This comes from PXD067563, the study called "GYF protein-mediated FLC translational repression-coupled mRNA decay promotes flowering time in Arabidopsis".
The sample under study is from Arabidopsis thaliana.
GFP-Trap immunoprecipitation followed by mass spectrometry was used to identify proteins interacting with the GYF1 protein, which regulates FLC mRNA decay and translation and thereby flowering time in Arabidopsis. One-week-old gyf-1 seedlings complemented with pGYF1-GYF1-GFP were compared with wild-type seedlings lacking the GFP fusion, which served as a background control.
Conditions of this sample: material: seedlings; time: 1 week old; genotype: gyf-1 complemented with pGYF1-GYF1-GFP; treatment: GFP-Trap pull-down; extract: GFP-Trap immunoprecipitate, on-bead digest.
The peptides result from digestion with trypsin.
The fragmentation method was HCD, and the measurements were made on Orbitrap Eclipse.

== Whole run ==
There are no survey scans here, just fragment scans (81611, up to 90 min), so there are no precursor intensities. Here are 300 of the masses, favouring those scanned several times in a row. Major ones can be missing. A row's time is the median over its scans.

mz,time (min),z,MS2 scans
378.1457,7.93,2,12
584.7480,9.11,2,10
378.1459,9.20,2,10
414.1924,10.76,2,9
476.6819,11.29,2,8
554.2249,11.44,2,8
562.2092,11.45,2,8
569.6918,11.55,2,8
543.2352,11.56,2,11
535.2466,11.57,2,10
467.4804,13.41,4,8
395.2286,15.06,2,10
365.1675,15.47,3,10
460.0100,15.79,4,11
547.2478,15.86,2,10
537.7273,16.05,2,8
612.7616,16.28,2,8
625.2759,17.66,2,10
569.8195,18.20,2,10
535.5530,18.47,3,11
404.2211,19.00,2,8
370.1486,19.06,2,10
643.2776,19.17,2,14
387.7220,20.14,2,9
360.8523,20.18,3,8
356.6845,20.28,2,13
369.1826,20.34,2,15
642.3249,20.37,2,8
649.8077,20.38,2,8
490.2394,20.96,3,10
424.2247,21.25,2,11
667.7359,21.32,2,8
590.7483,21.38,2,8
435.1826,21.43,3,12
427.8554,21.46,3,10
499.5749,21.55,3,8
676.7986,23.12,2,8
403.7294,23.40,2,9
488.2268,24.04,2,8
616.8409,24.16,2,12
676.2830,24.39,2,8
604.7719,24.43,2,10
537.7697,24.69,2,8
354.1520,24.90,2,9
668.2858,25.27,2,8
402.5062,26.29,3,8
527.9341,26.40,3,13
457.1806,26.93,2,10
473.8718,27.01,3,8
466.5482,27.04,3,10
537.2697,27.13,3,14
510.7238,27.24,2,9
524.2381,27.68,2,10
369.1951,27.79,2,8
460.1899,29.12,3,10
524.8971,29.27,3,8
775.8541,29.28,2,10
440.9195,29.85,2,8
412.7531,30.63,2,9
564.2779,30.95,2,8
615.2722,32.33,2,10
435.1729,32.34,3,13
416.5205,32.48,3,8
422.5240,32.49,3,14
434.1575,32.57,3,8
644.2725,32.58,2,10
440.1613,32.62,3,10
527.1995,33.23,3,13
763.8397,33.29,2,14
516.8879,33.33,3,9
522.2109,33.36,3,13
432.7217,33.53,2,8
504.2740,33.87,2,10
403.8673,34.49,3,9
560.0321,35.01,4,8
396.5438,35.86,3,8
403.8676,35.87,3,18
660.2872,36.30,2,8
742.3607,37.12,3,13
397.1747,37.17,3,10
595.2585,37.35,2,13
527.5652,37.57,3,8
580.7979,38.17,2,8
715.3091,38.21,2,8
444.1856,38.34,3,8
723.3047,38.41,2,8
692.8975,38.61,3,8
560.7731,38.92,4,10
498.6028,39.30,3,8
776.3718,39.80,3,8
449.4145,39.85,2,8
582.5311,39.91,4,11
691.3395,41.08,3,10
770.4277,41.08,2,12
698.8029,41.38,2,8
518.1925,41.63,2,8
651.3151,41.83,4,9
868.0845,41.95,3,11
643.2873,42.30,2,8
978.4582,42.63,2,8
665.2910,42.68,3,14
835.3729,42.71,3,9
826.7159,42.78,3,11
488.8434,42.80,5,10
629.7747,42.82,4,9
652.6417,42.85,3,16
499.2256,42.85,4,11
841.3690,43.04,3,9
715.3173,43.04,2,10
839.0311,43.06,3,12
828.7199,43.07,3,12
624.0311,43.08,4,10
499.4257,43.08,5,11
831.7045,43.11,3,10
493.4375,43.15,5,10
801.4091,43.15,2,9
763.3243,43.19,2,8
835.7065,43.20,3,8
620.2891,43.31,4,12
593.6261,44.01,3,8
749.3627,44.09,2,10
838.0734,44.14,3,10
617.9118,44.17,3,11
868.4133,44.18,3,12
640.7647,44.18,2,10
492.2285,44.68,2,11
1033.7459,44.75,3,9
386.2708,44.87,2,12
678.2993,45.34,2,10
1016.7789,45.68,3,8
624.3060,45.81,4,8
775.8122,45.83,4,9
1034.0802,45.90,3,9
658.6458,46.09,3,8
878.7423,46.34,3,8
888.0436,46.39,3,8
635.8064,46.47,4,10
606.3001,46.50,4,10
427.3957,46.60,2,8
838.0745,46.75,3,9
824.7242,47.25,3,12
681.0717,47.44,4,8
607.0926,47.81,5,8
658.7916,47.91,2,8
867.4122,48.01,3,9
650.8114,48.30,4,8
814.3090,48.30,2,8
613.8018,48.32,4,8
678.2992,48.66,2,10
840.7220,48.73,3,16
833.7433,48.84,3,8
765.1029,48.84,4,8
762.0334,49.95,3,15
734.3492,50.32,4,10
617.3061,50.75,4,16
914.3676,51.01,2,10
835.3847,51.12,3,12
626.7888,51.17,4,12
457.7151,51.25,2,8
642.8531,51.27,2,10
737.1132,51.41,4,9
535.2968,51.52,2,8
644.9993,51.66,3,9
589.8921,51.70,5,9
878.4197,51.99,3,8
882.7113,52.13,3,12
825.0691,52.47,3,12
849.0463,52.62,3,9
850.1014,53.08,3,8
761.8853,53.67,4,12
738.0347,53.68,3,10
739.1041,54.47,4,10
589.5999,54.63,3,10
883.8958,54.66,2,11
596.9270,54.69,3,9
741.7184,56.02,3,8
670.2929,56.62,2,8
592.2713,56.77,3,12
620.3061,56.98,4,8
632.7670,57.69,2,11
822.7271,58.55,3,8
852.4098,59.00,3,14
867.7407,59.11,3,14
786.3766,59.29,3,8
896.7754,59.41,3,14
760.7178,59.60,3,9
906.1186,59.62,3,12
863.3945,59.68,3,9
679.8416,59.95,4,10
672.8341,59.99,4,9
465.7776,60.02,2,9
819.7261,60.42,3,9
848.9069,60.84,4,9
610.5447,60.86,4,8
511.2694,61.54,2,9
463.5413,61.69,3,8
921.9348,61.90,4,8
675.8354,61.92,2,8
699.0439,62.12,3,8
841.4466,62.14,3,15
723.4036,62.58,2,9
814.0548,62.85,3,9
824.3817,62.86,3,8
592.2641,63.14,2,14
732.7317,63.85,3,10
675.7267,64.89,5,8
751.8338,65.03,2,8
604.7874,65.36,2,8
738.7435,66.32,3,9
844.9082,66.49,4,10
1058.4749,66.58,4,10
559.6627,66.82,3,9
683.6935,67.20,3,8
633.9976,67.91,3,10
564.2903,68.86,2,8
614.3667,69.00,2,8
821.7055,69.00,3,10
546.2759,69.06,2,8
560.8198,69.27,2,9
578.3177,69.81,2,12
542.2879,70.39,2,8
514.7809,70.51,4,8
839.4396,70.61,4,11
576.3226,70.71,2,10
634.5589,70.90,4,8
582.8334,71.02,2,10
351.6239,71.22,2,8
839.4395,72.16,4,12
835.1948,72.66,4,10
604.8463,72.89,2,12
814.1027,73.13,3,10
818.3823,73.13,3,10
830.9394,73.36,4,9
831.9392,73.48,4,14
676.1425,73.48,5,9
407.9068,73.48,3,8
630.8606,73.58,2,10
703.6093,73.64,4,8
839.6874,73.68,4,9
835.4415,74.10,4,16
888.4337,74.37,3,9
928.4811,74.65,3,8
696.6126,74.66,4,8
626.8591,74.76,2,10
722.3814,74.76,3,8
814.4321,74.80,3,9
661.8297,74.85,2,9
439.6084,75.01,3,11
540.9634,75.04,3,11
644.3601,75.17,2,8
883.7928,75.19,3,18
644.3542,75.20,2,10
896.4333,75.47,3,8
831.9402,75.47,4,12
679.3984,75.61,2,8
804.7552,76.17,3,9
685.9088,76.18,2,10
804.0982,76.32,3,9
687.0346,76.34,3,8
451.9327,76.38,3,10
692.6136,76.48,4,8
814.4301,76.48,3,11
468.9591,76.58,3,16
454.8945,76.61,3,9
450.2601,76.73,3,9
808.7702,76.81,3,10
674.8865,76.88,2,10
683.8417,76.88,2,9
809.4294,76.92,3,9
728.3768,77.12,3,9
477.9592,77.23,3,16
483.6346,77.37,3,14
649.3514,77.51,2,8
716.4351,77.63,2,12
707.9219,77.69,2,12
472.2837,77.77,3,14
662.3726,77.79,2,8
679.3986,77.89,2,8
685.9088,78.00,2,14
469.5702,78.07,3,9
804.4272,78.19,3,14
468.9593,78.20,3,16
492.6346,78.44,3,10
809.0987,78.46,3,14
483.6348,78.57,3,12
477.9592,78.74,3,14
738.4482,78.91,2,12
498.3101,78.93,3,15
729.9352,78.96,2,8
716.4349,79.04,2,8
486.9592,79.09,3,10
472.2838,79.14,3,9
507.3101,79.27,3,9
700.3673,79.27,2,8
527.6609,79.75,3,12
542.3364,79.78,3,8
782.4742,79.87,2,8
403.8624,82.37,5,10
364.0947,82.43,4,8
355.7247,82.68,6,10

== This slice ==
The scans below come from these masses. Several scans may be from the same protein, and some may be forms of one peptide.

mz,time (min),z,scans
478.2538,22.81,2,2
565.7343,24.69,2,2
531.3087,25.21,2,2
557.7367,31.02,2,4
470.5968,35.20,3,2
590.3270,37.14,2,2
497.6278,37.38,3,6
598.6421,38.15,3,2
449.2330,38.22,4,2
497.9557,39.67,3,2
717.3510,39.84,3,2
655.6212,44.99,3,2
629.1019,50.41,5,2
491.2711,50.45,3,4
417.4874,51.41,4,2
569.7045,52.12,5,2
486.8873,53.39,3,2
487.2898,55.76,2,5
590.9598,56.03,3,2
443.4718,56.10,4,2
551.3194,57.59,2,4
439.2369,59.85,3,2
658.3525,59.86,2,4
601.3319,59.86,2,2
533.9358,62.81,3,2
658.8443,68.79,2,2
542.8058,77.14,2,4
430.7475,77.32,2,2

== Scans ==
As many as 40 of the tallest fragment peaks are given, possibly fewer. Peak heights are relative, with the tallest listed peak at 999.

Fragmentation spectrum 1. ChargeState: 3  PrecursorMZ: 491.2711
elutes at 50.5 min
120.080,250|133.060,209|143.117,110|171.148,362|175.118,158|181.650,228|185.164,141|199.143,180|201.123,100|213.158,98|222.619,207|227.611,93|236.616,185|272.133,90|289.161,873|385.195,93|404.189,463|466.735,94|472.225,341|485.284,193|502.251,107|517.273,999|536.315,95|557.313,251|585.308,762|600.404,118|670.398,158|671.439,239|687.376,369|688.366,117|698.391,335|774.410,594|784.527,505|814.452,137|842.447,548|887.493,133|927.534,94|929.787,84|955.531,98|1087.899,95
Interpreted peaks:
* 175.118 = y1
* 289.161 = y3
* 404.189 = y4
* 517.273 = y5
* 687.376 = y7
* 774.410 = y8
* 887.493 = y9
* 385.195 = b3
* 472.225 = b4
* 236.616 = b4 2+
* 585.308 = b5
* 698.391 = b6
* 842.447 = b8
* 955.531 = b9
* 272.133 = y3-NH3
* 227.611 = b4-H2O 2+
* 557.313 = a5
* 670.398 = a6
* 814.452 = a8
* 927.534 = a9
* 201.123 = int(SL)
Potential peptides:
* RNNSLLSGIIDGGR (99%)

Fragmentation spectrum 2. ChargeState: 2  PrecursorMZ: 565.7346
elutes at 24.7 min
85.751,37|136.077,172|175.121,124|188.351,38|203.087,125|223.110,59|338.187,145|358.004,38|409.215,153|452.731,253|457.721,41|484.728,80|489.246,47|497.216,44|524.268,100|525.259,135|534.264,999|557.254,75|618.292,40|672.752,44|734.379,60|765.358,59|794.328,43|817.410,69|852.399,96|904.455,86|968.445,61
Interpreted peaks:
* 175.121 = y1
* 489.246 = y4
* 618.292 = y5
* 765.358 = y6
* 852.399 = y7
Potential peptides:
* M(ox)MSFEAQDR (55%)
* MM(ox)SFEAQDR (35%)

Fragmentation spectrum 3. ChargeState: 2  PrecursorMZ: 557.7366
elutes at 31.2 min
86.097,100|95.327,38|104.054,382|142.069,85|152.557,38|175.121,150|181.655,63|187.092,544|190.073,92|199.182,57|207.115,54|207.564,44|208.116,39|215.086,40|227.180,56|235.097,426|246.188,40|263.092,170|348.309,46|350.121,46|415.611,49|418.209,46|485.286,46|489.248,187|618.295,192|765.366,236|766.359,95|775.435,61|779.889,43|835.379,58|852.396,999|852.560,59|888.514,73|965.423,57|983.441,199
Interpreted peaks:
* 175.121 = y1
* 418.209 = y3
* 489.248 = y4
* 618.295 = y5
* 765.366 = y6
* 852.396 = y7
* 983.441 = y8
* 263.092 = b2
* 350.121 = b3
* 835.379 = y7-NH3
* 965.423 = y8-H2O
* 235.097 = a2
* 104.054 = Imm-M
Potential peptides:
* MMSFEAQDR (99%)

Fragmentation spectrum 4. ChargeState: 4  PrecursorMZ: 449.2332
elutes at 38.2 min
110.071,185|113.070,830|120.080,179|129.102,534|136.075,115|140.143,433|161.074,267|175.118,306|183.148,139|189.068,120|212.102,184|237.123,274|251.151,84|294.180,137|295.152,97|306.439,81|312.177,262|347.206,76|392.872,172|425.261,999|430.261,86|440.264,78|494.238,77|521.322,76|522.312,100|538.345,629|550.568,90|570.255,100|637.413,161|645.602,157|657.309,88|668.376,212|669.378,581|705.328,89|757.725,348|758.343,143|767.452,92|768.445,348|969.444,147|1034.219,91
Interpreted peaks:
* 175.118 = y1
* 312.177 = y2
* 425.261 = y3
* 538.345 = y4
* 637.413 = y5
* 189.068 = b2
* 295.152 = y2-NH3
* 521.322 = y4-NH3
* 161.074 = a2
* 494.238 = int(LHNE)
* 110.071 = Imm-H
* 136.075 = Imm-Y
Potential peptides:
* GMTYLHNEPNVIIHR (90%)

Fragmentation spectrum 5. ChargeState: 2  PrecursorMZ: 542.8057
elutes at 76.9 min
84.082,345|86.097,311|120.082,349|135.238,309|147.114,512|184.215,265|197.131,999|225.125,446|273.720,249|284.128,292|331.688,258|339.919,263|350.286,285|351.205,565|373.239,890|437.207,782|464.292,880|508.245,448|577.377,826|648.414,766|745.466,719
Interpreted peaks:
* 147.114 = y1
* 351.205 = y3
* 464.292 = y4
* 577.377 = y5
* 648.414 = y6
* 745.466 = y7
* 373.239 = y7 2+
* 225.125 = b2
* 437.207 = b4
* 508.245 = b5
* 197.131 = a2
* 284.128 = int(DPA)
* 84.082 = Imm-K-NH3
* 86.097 = Imm-L/I
* 120.082 = Imm-F
Potential peptides:
* (pyro)-QIDPALLGFK (99%)

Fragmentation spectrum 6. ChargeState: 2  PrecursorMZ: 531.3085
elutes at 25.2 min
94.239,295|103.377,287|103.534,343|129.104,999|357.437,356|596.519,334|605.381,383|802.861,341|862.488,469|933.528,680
Interpreted peaks:
* 605.381 = y5
* 862.488 = y7
* 933.528 = y8
Potential peptides:
* KAQEAFLVR (90%)

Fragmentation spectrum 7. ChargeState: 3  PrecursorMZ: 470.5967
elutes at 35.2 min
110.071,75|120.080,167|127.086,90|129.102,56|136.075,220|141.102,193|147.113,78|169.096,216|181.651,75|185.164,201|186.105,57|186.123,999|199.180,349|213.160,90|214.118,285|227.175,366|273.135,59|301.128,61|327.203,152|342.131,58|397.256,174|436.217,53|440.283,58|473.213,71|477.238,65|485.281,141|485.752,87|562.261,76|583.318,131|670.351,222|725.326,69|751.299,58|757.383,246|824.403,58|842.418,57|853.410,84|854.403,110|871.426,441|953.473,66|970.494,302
Interpreted peaks:
* 147.113 = y1
* 397.256 = y3
* 583.318 = y5
* 670.351 = y6
* 757.383 = y7
* 871.426 = y8
* 436.217 = y8 2+
* 970.494 = y9
* 485.752 = y9 2+
* 214.118 = b2
* 327.203 = b3
* 440.283 = b4
* 129.102 = y1-H2O
* 853.410 = y8-H2O
* 854.403 = y8-NH3
* 953.473 = y9-NH3
* 477.238 = y9-NH3 2+
* 186.123 = a2
* 185.164 = int(VL-CO)
* 199.180 = int(LL-CO)
* 213.160 = int(VL)
* 227.175 = int(LL)
* 110.071 = Imm-H
Potential peptides:
* NVLLVNSSADHLK (99%)

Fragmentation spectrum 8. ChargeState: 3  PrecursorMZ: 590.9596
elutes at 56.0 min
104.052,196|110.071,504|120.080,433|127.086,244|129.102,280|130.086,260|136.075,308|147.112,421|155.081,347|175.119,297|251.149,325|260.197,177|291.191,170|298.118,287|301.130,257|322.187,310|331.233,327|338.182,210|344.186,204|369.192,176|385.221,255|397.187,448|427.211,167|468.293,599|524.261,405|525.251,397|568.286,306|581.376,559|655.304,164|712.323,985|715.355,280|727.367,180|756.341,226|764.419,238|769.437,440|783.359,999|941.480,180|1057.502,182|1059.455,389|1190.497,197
Interpreted peaks:
* 147.112 = y1
* 260.197 = y2
* 331.233 = y3
* 468.293 = y4
* 581.376 = y5
* 291.191 = y5 2+
* 769.437 = y7
* 385.221 = y7 2+
* 941.480 = y9
* 727.367 = y13 2+
* 155.081 = b2
* 568.286 = b5
* 715.355 = b6
* 1059.455 = b10
* 1190.497 = b11
* 756.341 = b14 2+
* 129.102 = y1-H2O
* 130.086 = y1-NH3
* 127.086 = a2
* 251.149 = int(HL)
* 301.130 = int(YH)
* 322.187 = int(LHA)
* 104.052 = Imm-M
* 110.071 = Imm-H
* 120.080 = Imm-F
* 136.075 = Imm-Y
Potential peptides:
* GPYHLFDGDGMLHAIK (99%)

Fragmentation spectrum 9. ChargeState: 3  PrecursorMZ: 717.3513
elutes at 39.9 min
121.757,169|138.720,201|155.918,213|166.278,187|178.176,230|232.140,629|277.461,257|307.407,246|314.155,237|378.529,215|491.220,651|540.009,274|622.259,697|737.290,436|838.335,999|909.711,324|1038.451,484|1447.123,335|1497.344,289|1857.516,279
Interpreted peaks:
* 232.140 = y2
* 491.220 = y5
* 622.259 = y6
* 737.290 = y7
* 838.335 = y8
* 1038.451 = y10
Potential peptides:
* IKEQLNAESVTVTDMSGDGR (90%)

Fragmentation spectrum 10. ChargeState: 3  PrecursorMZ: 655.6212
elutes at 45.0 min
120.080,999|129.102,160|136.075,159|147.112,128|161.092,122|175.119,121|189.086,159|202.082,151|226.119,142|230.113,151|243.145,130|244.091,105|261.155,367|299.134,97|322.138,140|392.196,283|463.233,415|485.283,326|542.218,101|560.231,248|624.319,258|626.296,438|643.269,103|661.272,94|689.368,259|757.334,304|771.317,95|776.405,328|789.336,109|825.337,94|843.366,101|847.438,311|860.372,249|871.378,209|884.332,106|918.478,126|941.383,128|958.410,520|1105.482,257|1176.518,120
Interpreted peaks:
* 147.112 = y1
* 261.155 = y2
* 392.196 = y3
* 463.233 = y4
* 626.296 = y5
* 757.334 = y6
* 871.378 = y7
* 958.410 = y8
* 1105.482 = y9
* 1176.518 = y10
* 189.086 = b2
* 560.231 = b5
* 661.272 = b6
* 789.336 = b7
* 860.372 = b8
* 129.102 = y1-H2O
* 243.145 = y2-H2O
* 941.383 = y8-NH3
* 299.134 = b3-H2O
* 542.218 = b5-H2O
* 643.269 = b6-H2O
* 161.092 = a2
* 202.082 = int(SN)
* 230.113 = int(TQ)
* 244.091 = int(NE)
* 120.080 = Imm-F
* 136.075 = Imm-Y
Potential peptides:
* STQNETQAFSNMYAMNK (99%)

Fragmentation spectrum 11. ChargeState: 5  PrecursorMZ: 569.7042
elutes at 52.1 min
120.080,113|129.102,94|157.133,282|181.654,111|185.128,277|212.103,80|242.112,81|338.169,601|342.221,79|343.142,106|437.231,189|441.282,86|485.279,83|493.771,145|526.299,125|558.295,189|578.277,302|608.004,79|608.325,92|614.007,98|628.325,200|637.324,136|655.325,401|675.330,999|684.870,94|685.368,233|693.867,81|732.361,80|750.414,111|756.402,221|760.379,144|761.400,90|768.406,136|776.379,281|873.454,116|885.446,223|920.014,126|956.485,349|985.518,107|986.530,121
Interpreted peaks:
* 578.277 = y6
* 675.330 = y7
* 338.169 = y7 2+
* 776.379 = y8
* 185.128 = b2
* 760.379 = b7
* 873.454 = b8
* 437.231 = b8 2+
* 986.530 = b9
* 493.771 = b9 2+
* 558.295 = b10 2+
* 637.324 = b12 2+
* 693.867 = b13 2+
* 750.414 = b14 2+
* 920.014 = b17 2+
* 985.518 = b18 2+
* 756.402 = b21 3+
* 129.102 = y1-H2O
* 628.325 = b12-H2O 2+
* 684.870 = b13-H2O 2+
* 157.133 = a2
* 212.103 = int(PN)
* 242.112 = int(PGS)
* 343.142 = int(PNM)
Potential peptides:
* ALSDHHVLLEGTLLKPNMVTPGSESAK (99%)

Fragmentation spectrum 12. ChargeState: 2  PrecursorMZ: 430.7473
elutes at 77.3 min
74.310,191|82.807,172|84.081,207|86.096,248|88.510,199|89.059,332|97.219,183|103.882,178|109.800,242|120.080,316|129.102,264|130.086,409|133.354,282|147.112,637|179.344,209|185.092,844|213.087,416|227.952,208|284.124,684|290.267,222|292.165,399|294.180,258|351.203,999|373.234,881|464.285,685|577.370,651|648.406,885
Against scan 5, this peptide measures about 224.12 Da lighter. The peaks in common include scan 5's y1, y3, y4, y5, y6 and y7 2+. Shifted by that mass: scan 5's b4 to 213.087 (b2 here), b5 to 284.124 (b3 here).
Interpreted peaks:
* 147.112 = y1
* 294.180 = y2
* 351.203 = y3
* 464.285 = y4
* 577.370 = y5
* 648.406 = y6
* 373.234 = y7 2+
* 213.087 = b2
* 284.124 = b3
* 129.102 = y1-H2O
* 130.086 = y1-NH3
* 185.092 = a2
* 84.081 = Imm-K-NH3
* 86.096 = Imm-L/I
* 120.080 = Imm-F
Potential peptides:
* DPALLGFK (99%)

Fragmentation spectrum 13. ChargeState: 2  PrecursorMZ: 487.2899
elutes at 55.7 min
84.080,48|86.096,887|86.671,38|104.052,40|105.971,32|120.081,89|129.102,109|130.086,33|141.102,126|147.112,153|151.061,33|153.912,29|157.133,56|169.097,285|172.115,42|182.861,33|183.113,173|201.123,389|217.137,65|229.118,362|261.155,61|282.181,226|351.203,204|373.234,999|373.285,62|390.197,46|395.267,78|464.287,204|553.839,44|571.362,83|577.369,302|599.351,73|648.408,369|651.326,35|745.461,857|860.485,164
Compared with scan 12, this peptide measures about 113.09 Da heavier. The peaks in common include that scan's y1, y3, y4, y5, y6 and y7 2+.
Interpreted peaks:
* 147.112 = y1
* 351.203 = y3
* 464.287 = y4
* 577.369 = y5
* 648.408 = y6
* 745.461 = y7
* 373.234 = y7 2+
* 860.485 = y8
* 229.118 = b2
* 129.102 = y1-H2O
* 130.086 = y1-NH3
* 201.123 = a2
* 141.102 = int(PA-CO)
* 169.097 = int(PA)
* 282.181 = int(PAL)
* 395.267 = int(PALL)
* 599.351 = int(PALLGF)
* 84.080 = Imm-K-NH3
* 86.096 = Imm-L/I
* 120.081 = Imm-F
Potential peptides:
* IDPALLGFK (99%)

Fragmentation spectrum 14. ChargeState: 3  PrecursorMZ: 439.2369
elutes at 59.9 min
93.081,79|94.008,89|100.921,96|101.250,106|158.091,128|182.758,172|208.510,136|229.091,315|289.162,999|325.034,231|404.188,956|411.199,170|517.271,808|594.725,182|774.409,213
Against scan 1, this peptide measures about 156.10 Da lighter. Shared peaks include that scan's y3, y4, y5 and y8. Shifted by that mass: scan 1's b3 to 229.091 (b2 here).
Interpreted peaks:
* 289.162 = y3
* 404.188 = y4
* 517.271 = y5
* 774.409 = y8
* 229.091 = b2
* 158.091 = y1-NH3
* 411.199 = b4-H2O
Potential peptides:
* NNSLLSGIIDGGR (90%)

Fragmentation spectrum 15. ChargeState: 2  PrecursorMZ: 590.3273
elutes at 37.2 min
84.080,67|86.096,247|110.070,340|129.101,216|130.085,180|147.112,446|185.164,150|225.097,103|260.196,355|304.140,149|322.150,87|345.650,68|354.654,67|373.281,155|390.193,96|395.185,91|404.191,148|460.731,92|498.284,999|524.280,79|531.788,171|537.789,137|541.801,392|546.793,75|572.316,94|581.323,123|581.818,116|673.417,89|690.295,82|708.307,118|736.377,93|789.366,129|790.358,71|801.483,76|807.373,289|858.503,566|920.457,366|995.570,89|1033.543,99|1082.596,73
Interpreted peaks:
* 147.112 = y1
* 260.196 = y2
* 373.281 = y3
* 673.417 = y6
* 801.483 = y7
* 858.503 = y8
* 995.570 = y9
* 498.284 = y9 2+
* 1082.596 = y10
* 541.801 = y10 2+
* 322.150 = b3
* 708.307 = b7
* 354.654 = b7 2+
* 807.373 = b8
* 404.191 = b8 2+
* 920.457 = b9
* 460.731 = b9 2+
* 1033.543 = b10
* 129.101 = y1-H2O
* 130.085 = y1-NH3
* 304.140 = b3-H2O
* 690.295 = b7-H2O
* 345.650 = b7-H2O 2+
* 789.366 = b8-H2O
* 395.185 = b8-H2O 2+
* 581.323 = precursor-H2O 2+
* 581.818 = precursor-NH3 2+
* 225.097 = int(SH)
* 84.080 = Imm-K-NH3
* 86.096 = Imm-L/I
* 110.070 = Imm-H
Potential peptides:
* PSHGQNSVLLK (99%)

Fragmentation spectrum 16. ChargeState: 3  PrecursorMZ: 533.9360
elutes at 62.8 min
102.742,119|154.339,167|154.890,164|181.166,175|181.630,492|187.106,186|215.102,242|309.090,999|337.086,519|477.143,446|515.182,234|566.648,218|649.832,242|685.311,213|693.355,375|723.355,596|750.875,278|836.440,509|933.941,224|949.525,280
Interpreted peaks:
* 723.355 = y6
* 836.440 = y7
* 949.525 = y8
* 649.832 = y11 2+
* 693.355 = y12 2+
* 215.102 = b2
* 187.106 = a2
Potential peptides:
* VDSPDHLIGWFSAR (90%)

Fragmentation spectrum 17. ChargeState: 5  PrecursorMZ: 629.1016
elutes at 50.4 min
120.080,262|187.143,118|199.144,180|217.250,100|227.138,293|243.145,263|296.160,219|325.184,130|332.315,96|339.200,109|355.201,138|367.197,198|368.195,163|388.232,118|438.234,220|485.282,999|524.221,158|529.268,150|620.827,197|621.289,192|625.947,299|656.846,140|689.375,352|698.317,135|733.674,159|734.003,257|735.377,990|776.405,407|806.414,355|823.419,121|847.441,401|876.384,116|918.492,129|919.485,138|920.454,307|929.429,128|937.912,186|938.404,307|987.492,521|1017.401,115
Interpreted peaks:
* 735.377 = y7
* 368.195 = y7 2+
* 806.414 = y8
* 920.454 = y9
* 529.268 = y10 2+
* 698.317 = y14 2+
* 937.912 = y19 2+
* 621.289 = y6-NH3
* 120.080 = Imm-F
Potential peptides:
* MAPSGLTPGIQTLGGYSDHGGSHNAPSTFGAR (60%)
* none of these (40%)

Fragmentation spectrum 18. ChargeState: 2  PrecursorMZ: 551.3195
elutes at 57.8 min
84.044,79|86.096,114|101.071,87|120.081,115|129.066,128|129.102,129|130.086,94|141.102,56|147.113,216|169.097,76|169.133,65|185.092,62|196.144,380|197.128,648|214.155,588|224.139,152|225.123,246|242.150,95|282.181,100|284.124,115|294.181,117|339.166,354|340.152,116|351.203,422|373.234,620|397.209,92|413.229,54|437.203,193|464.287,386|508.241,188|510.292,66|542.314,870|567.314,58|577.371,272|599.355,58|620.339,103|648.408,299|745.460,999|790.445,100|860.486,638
Compared with scan 5, this peptide measures about 17.03 Da heavier. The peaks in common include that scan's y1, y3, y4, y5, y6, y7 and y7 2+. Moved by the same mass: scan 5's b2 to 242.150.
Interpreted peaks:
* 147.113 = y1
* 294.181 = y2
* 351.203 = y3
* 464.287 = y4
* 577.371 = y5
* 648.408 = y6
* 745.460 = y7
* 373.234 = y7 2+
* 860.486 = y8
* 242.150 = b2
* 129.102 = y1-H2O
* 130.086 = y1-NH3
* 224.139 = b2-H2O
* 225.123 = b2-NH3
* 339.166 = b3-H2O
* 340.152 = b3-NH3
* 437.203 = b4-NH3
* 508.241 = b5-NH3
* 620.339 = b6-H2O
* 790.445 = b8-H2O
* 101.071 = a1
* 214.155 = a2
* 542.314 = precursor-H2O 2+
* 141.102 = int(PA-CO)
* 169.097 = int(PA)
* 282.181 = int(PAL)
* 284.124 = int(DPA)
* 397.209 = int(IDPA)
* 599.355 = int(PALLGF)
* 84.044 = Imm-Q-NH3
* 86.096 = Imm-L/I
* 120.081 = Imm-F
Potential peptides:
* QIDPALLGFK (99%)

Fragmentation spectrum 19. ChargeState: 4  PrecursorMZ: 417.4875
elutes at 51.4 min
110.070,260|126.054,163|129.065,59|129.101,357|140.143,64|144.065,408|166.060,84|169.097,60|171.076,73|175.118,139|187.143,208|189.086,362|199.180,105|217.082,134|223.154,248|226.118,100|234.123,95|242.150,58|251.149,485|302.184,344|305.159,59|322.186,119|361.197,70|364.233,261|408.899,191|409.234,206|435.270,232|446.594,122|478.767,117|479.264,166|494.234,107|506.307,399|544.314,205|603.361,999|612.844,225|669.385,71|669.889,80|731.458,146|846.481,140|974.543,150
Interpreted peaks:
* 175.118 = y1
* 322.186 = y2
* 435.270 = y3
* 506.307 = y4
* 603.361 = y5
* 302.184 = y5 2+
* 731.458 = y6
* 846.481 = y7
* 974.543 = y8
* 544.314 = y9 2+
* 612.844 = y10 2+
* 408.899 = y10 3+
* 669.385 = y11 2+
* 446.594 = y11 3+
* 217.082 = b2
* 305.159 = y2-NH3
* 478.767 = y8-H2O 2+
* 479.264 = y8-NH3 2+
* 189.086 = a2
* 169.097 = int(PA)
* 223.154 = int(LH-CO)
* 242.150 = int(IQ)
* 251.149 = int(LH)
* 364.233 = int(ILH)
* 494.234 = int(HIQD)
* 110.070 = Imm-H
* 409.234 = y10 3+ isotope
* 669.889 = y11 2+ isotope
Potential peptides:
* DTILHIQDKPALFR (99%)

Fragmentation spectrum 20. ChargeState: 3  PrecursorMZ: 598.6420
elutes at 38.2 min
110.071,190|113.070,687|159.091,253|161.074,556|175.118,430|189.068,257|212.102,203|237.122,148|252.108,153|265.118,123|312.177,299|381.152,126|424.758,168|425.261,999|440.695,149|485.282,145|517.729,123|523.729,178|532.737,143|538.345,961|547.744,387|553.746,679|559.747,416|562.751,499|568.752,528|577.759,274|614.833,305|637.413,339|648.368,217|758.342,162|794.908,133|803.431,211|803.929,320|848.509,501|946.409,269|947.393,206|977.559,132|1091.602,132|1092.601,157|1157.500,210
Same neutral mass as scan 4, in a different charge state and at about the same time. Recurring here: that scan's b2, y1, y2, y3, y4 and y5.
Interpreted peaks:
* 175.118 = y1
* 312.177 = y2
* 425.261 = y3
* 538.345 = y4
* 637.413 = y5
* 848.509 = y7
* 424.758 = y7 2+
* 977.559 = y8
* 1091.602 = y9
* 614.833 = y10 2+
* 803.431 = y13 2+
* 189.068 = b2
* 946.409 = b8
* 1157.500 = b10
* 794.908 = y13-NH3 2+
* 161.074 = a2
* 212.102 = int(PN)
* 237.122 = int(TY-CO)
* 252.108 = int(HN)
* 265.118 = int(TY)
* 381.152 = int(HNE)
* 110.071 = Imm-H
* 803.929 = y13 2+ isotope
* 1092.601 = y9 isotope
Potential peptides:
* GMTYLHNEPNVIIHR (99%)

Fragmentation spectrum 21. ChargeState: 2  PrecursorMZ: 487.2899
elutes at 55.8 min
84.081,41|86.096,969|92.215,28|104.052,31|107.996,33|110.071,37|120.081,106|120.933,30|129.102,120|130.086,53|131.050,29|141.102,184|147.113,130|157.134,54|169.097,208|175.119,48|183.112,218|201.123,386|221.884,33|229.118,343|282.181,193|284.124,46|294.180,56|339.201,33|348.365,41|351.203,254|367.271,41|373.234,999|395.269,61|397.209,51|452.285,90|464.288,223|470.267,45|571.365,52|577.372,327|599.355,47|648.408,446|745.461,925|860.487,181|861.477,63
Same precursor as scan 13 and at about the same time. Shared peaks include scan 13's y1, y3, y4, y5, y6, y7, y7 2+ and y8.
Interpreted peaks:
* 147.113 = y1
* 294.180 = y2
* 351.203 = y3
* 464.288 = y4
* 577.372 = y5
* 648.408 = y6
* 745.461 = y7
* 373.234 = y7 2+
* 860.487 = y8
* 229.118 = b2
* 397.209 = b4
* 129.102 = y1-H2O
* 130.086 = y1-NH3
* 201.123 = a2
* 141.102 = int(PA-CO)
* 169.097 = int(PA)
* 282.181 = int(PAL)
* 284.124 = int(DPA)
* 452.285 = int(PALLG)
* 599.355 = int(PALLGF)
* 84.081 = Imm-K-NH3
* 86.096 = Imm-L/I
* 120.081 = Imm-F
Potential peptides:
* IDPALLGFK (99%)

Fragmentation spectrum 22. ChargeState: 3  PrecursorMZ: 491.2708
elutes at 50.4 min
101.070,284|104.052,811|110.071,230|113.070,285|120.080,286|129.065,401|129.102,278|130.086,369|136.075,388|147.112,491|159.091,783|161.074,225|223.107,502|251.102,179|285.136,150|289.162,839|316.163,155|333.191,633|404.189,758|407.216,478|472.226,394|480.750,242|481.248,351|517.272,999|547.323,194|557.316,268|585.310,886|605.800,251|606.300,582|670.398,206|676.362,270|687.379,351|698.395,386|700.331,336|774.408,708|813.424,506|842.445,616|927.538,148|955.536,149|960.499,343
The same precursor as scan 1 and at about the same time. Recurring here: that scan's b6, b8, b9, y3, y4, y5, y7 and y8.
Interpreted peaks:
* 289.162 = y3
* 404.189 = y4
* 517.272 = y5
* 687.379 = y7
* 774.408 = y8
* 472.226 = b4
* 585.310 = b5
* 698.395 = b6
* 842.445 = b8
* 955.536 = b9
* 557.316 = a5
* 670.398 = a6
* 927.538 = a9
Potential peptides:
* RNNSLLSGIIDGGR (99%)

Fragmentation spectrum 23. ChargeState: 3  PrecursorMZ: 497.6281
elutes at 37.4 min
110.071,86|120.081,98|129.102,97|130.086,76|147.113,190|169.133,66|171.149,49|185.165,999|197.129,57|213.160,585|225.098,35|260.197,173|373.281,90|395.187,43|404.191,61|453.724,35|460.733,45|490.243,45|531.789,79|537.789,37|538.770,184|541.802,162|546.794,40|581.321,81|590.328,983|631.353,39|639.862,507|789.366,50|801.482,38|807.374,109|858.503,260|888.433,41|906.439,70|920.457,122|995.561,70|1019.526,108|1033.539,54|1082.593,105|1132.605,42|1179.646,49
Against scan 15, this peptide measures about 311.22 Da heavier. Recurring here: scan 15's y1, y2, y3, y7, y8, y9, y10 and y10 2+. Shifted by that mass: that scan's b7 to 1019.526 (b10 here).
Interpreted peaks:
* 147.113 = y1
* 260.197 = y2
* 373.281 = y3
* 801.482 = y7
* 858.503 = y8
* 995.561 = y9
* 1082.593 = y10
* 541.802 = y10 2+
* 1179.646 = y11
* 590.328 = y11 2+
* 639.862 = y12 2+
* 213.160 = b2
* 1019.526 = b10
* 129.102 = y1-H2O
* 130.086 = y1-NH3
* 581.321 = y11-H2O 2+
* 631.353 = y12-NH3 2+
* 185.165 = a2
* 169.133 = int(VP-CO)
* 197.129 = int(VP)
* 225.098 = int(SH)
* 110.071 = Imm-H
Potential peptides:
* LVVPSHGQNSVLLK (99%)

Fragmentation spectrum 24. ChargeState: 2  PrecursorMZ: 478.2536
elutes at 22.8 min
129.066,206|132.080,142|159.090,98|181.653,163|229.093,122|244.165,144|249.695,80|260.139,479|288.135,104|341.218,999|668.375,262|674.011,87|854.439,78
Interpreted peaks:
* 244.165 = y2
* 341.218 = y3
* 668.375 = y6
* 854.439 = y7
* 288.135 = b2
* 260.139 = a2
* 229.093 = int(NN)
* 159.090 = Imm-W
Potential peptides:
* TWNNVPPK (99%)

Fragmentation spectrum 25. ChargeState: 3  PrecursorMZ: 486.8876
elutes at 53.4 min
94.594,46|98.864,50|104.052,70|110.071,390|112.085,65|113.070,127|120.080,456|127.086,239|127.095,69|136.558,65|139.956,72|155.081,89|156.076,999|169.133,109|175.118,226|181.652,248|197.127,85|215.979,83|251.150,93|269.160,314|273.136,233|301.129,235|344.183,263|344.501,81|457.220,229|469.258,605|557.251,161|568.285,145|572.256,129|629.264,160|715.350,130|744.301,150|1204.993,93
Compared with scan 8, this peptide measures about 312.22 Da lighter. Shared peaks include that scan's b2, b5 and b6. Moved by the same mass: that scan's y4 to 156.076 (y1 here), y5 to 269.160 (y2 here), y7 to 457.220 (y4 here), y9 to 629.264 (y6 here).
Interpreted peaks:
* 156.076 = y1
* 269.160 = y2
* 457.220 = y4
* 629.264 = y6
* 744.301 = y7
* 155.081 = b2
* 568.285 = b5
* 715.350 = b6
* 251.150 = y2-H2O
* 127.086 = a2
* 273.136 = int(YH-CO)
* 301.129 = int(YH)
* 104.052 = Imm-M
* 110.071 = Imm-H
* 120.080 = Imm-F
Potential peptides:
* GPYHLFDGDGMLH (99%)

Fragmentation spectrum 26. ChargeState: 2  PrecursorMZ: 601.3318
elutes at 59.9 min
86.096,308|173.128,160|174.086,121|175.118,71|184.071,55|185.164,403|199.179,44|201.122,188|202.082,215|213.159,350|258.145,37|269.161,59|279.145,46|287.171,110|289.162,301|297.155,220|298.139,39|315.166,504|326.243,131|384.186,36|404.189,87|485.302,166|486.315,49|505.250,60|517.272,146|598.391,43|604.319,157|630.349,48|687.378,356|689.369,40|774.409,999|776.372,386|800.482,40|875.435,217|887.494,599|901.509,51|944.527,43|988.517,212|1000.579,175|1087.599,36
Relative to scan 14, this peptide measures about 114.04 Da lighter. The peaks in common include that scan's y3, y4, y5 and y8.
Interpreted peaks:
* 175.118 = y1
* 289.162 = y3
* 404.189 = y4
* 517.272 = y5
* 687.378 = y7
* 774.409 = y8
* 887.494 = y9
* 1000.579 = y10
* 1087.599 = y11
* 202.082 = b2
* 315.166 = b3
* 184.071 = b2-H2O
* 297.155 = b3-H2O
* 298.139 = b3-NH3
* 174.086 = a2
* 287.171 = a3
* 173.128 = int(SL-CO)
* 201.122 = int(SL)
* 258.145 = int(LSG)
* 86.096 = Imm-L/I
Potential peptides:
* NSLLSGIIDGGR (99%)

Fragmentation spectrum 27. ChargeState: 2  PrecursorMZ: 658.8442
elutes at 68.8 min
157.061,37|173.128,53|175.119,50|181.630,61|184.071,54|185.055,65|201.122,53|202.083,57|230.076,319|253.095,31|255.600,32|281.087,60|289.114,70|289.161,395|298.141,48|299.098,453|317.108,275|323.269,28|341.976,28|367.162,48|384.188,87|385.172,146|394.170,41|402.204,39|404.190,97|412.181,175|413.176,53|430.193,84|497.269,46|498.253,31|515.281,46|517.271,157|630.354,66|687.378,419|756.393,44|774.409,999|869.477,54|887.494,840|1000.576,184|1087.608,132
Relative to scan 14, this peptide measures about 0.98 Da heavier. The peaks in common include scan 14's y3, y4, y5 and y8. Shifted by that mass: that scan's b2 to 230.076.
Interpreted peaks:
* 175.119 = y1
* 289.161 = y3
* 404.190 = y4
* 517.271 = y5
* 630.354 = y6
* 687.378 = y7
* 774.409 = y8
* 887.494 = y9
* 1000.576 = y10
* 1087.608 = y11
* 230.076 = b2
* 317.108 = b3
* 430.193 = b4
* 756.393 = y8-H2O
* 869.477 = y9-H2O
* 299.098 = b3-H2O
* 412.181 = b4-H2O
* 202.083 = a2
* 289.114 = a3
* 173.128 = int(SL-CO)
* 201.122 = int(SL)
Potential peptides:
* N(deam)NSLLSGIIDGGR (50%)
* NN(deam)SLLSGIIDGGR (45%)

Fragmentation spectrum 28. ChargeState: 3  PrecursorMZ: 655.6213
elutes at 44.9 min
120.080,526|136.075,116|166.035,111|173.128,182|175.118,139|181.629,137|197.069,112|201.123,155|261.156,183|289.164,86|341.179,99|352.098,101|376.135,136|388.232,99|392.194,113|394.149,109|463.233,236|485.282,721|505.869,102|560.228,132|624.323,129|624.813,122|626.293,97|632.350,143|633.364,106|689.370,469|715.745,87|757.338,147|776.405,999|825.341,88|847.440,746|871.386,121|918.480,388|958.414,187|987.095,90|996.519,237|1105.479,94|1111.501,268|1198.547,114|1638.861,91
Same precursor as scan 10 and at about the same time. Recurring here: scan 10's y2, y3, y4, y5, y6, y7, y8 and y9.
Interpreted peaks:
* 261.156 = y2
* 392.194 = y3
* 463.233 = y4
* 626.293 = y5
* 757.338 = y6
* 871.386 = y7
* 958.414 = y8
* 1105.479 = y9
* 560.228 = b5
* 120.080 = Imm-F
* 136.075 = Imm-Y
Potential peptides:
* STQNETQAFSNMYAMNK (99%)

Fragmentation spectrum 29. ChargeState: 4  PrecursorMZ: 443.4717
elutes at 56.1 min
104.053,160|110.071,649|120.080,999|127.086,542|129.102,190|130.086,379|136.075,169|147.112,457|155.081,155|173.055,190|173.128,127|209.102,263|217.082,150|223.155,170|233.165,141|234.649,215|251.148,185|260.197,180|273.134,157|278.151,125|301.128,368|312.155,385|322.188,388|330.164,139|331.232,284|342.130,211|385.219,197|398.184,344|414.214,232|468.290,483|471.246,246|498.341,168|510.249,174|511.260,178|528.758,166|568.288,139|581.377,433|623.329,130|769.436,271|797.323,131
The same neutral mass as scan 8, at another charge and at about the same time. Shared peaks include that scan's b5, y1, y2, y3, y4, y5, y7 and y7 2+.
Interpreted peaks:
* 147.112 = y1
* 260.197 = y2
* 331.232 = y3
* 468.290 = y4
* 234.649 = y4 2+
* 581.377 = y5
* 769.436 = y7
* 385.219 = y7 2+
* 471.246 = y9 2+
* 528.758 = y10 2+
* 155.081 = b2
* 568.288 = b5
* 129.102 = y1-H2O
* 130.086 = y1-NH3
* 127.086 = a2
* 173.055 = int(DG)
* 209.102 = int(HA)
* 223.155 = int(HL-CO)
* 251.148 = int(HL)
* 273.134 = int(YH-CO)
* 301.128 = int(YH)
* 322.188 = int(LHA)
* 398.184 = int(PYH)
* 414.214 = int(YHL)
* 104.053 = Imm-M
* 110.071 = Imm-H
* 120.080 = Imm-F
* 136.075 = Imm-Y
Potential peptides:
* GPYHLFDGDGMLHAIK (99%)

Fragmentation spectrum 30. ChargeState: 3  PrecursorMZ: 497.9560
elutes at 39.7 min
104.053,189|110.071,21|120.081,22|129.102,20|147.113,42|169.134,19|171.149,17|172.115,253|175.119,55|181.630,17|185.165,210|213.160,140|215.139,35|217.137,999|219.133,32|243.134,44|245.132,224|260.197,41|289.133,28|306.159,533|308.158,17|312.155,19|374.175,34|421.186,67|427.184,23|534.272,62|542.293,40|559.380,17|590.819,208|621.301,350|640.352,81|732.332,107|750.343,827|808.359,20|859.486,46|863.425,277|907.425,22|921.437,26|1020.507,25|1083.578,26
Against scan 23, this peptide measures about 0.98 Da heavier. Recurring here: scan 23's b2, y1 and y2. Moved by the same mass, divided by the ion's charge: that scan's b10 to 1020.507, y8 to 859.486, y10 to 1083.578, y10 2+ to 542.293, y11 2+ to 590.819.
Interpreted peaks:
* 147.113 = y1
* 260.197 = y2
* 559.380 = y5
* 859.486 = y8
* 1083.578 = y10
* 542.293 = y10 2+
* 590.819 = y11 2+
* 640.352 = y12 2+
* 213.160 = b2
* 1020.507 = b10
* 129.102 = y1-H2O
* 185.165 = a2
* 110.071 = Imm-H
Potential peptides:
* LVVPSHGQN(deam)SVLLK (85%)
* LVVPSHGQ(deam)NSVLLK (15%)

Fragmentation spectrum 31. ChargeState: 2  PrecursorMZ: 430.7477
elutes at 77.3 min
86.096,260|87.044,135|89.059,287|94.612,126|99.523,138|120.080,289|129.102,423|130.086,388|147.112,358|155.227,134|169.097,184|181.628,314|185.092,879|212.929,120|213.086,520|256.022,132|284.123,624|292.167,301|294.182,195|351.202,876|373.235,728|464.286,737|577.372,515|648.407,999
The same precursor as scan 12 and at about the same time. Recurring here: scan 12's b3, y1, y2, y3, y4, y5, y6 and y7 2+.
Interpreted peaks:
* 147.112 = y1
* 294.182 = y2
* 351.202 = y3
* 464.286 = y4
* 577.372 = y5
* 648.407 = y6
* 373.235 = y7 2+
* 213.086 = b2
* 284.123 = b3
* 129.102 = y1-H2O
* 130.086 = y1-NH3
* 185.092 = a2
* 169.097 = int(PA)
* 86.096 = Imm-L/I
* 120.080 = Imm-F
Potential peptides:
* DPALLGFK (99%)

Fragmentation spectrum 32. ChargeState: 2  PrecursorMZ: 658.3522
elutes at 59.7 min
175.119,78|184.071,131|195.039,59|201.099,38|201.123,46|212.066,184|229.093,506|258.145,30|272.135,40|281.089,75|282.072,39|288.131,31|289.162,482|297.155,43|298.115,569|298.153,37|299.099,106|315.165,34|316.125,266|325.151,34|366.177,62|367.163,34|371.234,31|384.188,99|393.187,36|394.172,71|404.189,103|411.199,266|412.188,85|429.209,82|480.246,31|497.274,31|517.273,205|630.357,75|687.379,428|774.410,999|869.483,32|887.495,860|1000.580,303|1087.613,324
Same neutral mass as scan 14, in a different charge state and at about the same time. The peaks in common include scan 14's b2, y3, y4, y5 and y8.
Interpreted peaks:
* 175.119 = y1
* 289.162 = y3
* 404.189 = y4
* 517.273 = y5
* 630.357 = y6
* 687.379 = y7
* 774.410 = y8
* 887.495 = y9
* 1000.580 = y10
* 1087.613 = y11
* 229.093 = b2
* 316.125 = b3
* 429.209 = b4
* 272.135 = y3-NH3
* 869.483 = y9-H2O
* 212.066 = b2-NH3
* 298.115 = b3-H2O
* 299.099 = b3-NH3
* 411.199 = b4-H2O
* 201.099 = a2
* 288.131 = a3
* 201.123 = int(SL)
* 258.145 = int(LSG)
* 297.155 = int(NSL-H2O)
* 315.165 = int(NSL)
Potential peptides:
* NNSLLSGIIDGGR (99%)

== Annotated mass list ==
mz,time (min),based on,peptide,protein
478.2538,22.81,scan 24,TWNNVPPK,GYF domain-containing protein (F4I982)
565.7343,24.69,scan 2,M(ox)MSFEAQDR (site uncertain),GYF domain-containing protein (F4I982)
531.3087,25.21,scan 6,KAQEAFLVR,FBA6
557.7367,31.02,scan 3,MMSFEAQDR,GYF domain-containing protein (F4I982)
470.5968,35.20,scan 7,NVLLVNSSADHLK,VIK
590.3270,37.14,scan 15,PSHGQNSVLLK,GYF domain-containing protein (F4I982)
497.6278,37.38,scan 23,LVVPSHGQNSVLLK,GYF domain-containing protein (F4I982)
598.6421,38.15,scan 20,GMTYLHNEPNVIIHR,VIK
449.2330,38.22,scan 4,GMTYLHNEPNVIIHR,VIK
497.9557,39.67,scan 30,LVVPSHGQN(deam)SVLLK (site uncertain),GYF domain-containing protein (F4I982)
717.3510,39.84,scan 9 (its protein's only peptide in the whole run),IKEQLNAESVTVTDMSGDGR,BOLA4 (rests on one peptide)
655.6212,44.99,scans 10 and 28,STQNETQAFSNMYAMNK,GYF domain-containing protein (F4I982)
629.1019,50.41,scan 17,MAPSGLTPGIQTLGGYSDHGGSHNAPSTFGAR (uncertain),"GYF domain-containing protein (F4I982), if the peptide is right"
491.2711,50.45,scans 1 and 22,RNNSLLSGIIDGGR,GYF domain-containing protein (F4I982)
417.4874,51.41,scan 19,DTILHIQDKPALFR,NMT2 (or a close relative)
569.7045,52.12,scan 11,ALSDHHVLLEGTLLKPNMVTPGSESAK,FBA6
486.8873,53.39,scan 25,GPYHLFDGDGMLH,CCD4
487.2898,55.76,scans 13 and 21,IDPALLGFK,GYF domain-containing protein (F4I982)
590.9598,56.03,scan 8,GPYHLFDGDGMLHAIK,CCD4
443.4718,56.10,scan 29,GPYHLFDGDGMLHAIK,CCD4
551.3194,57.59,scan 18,QIDPALLGFK,GYF domain-containing protein (F4I982)
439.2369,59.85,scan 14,NNSLLSGIIDGGR,GYF domain-containing protein (F4I982)
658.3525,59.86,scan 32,NNSLLSGIIDGGR,GYF domain-containing protein (F4I982)
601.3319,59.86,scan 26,NSLLSGIIDGGR,GYF domain-containing protein (F4I982)
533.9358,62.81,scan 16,VDSPDHLIGWFSAR,F17O14.25
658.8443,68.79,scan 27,N(deam)NSLLSGIIDGGR (site uncertain),GYF domain-containing protein (F4I982)
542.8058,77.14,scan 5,(pyro)-QIDPALLGFK,GYF domain-containing protein (F4I982)
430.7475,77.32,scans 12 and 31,DPALLGFK,GYF domain-containing protein (F4I982)

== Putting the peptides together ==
- Scans 1, 2, 3, 5, 10, 12, 13, 14, 15, 18, 21, 22, 23, 24, 26, 27, 28, 30, 31 and 32: 11 peptides of GYF domain-containing protein (At1g24300, F4I982). These scans cover residues 1253-1283, 1290-1297, 1304-1312, 1358-1371 and 1465-1474 of its 1490 residues. Scan 17 may belong here too.
- Scans 4, 7 and 20: 2 peptides of Serine/threonine-protein kinase VIK (VIK, Q9XI87). These scans cover residues 270-284 and 290-302 of its 438 residues.
- Scans 6 and 11: 2 peptides of Fructose-bisphosphate aldolase 6, cytosolic (FBA6, Q9SJQ9). These scans cover residues 211-237 and 317-325 of its 358 residues.
- Scans 8, 25 and 29: 2 peptides of Probable carotenoid cleavage dioxygenase 4, chloroplastic (CCD4, O49675). These scans cover residues 155-170 of its 595 residues.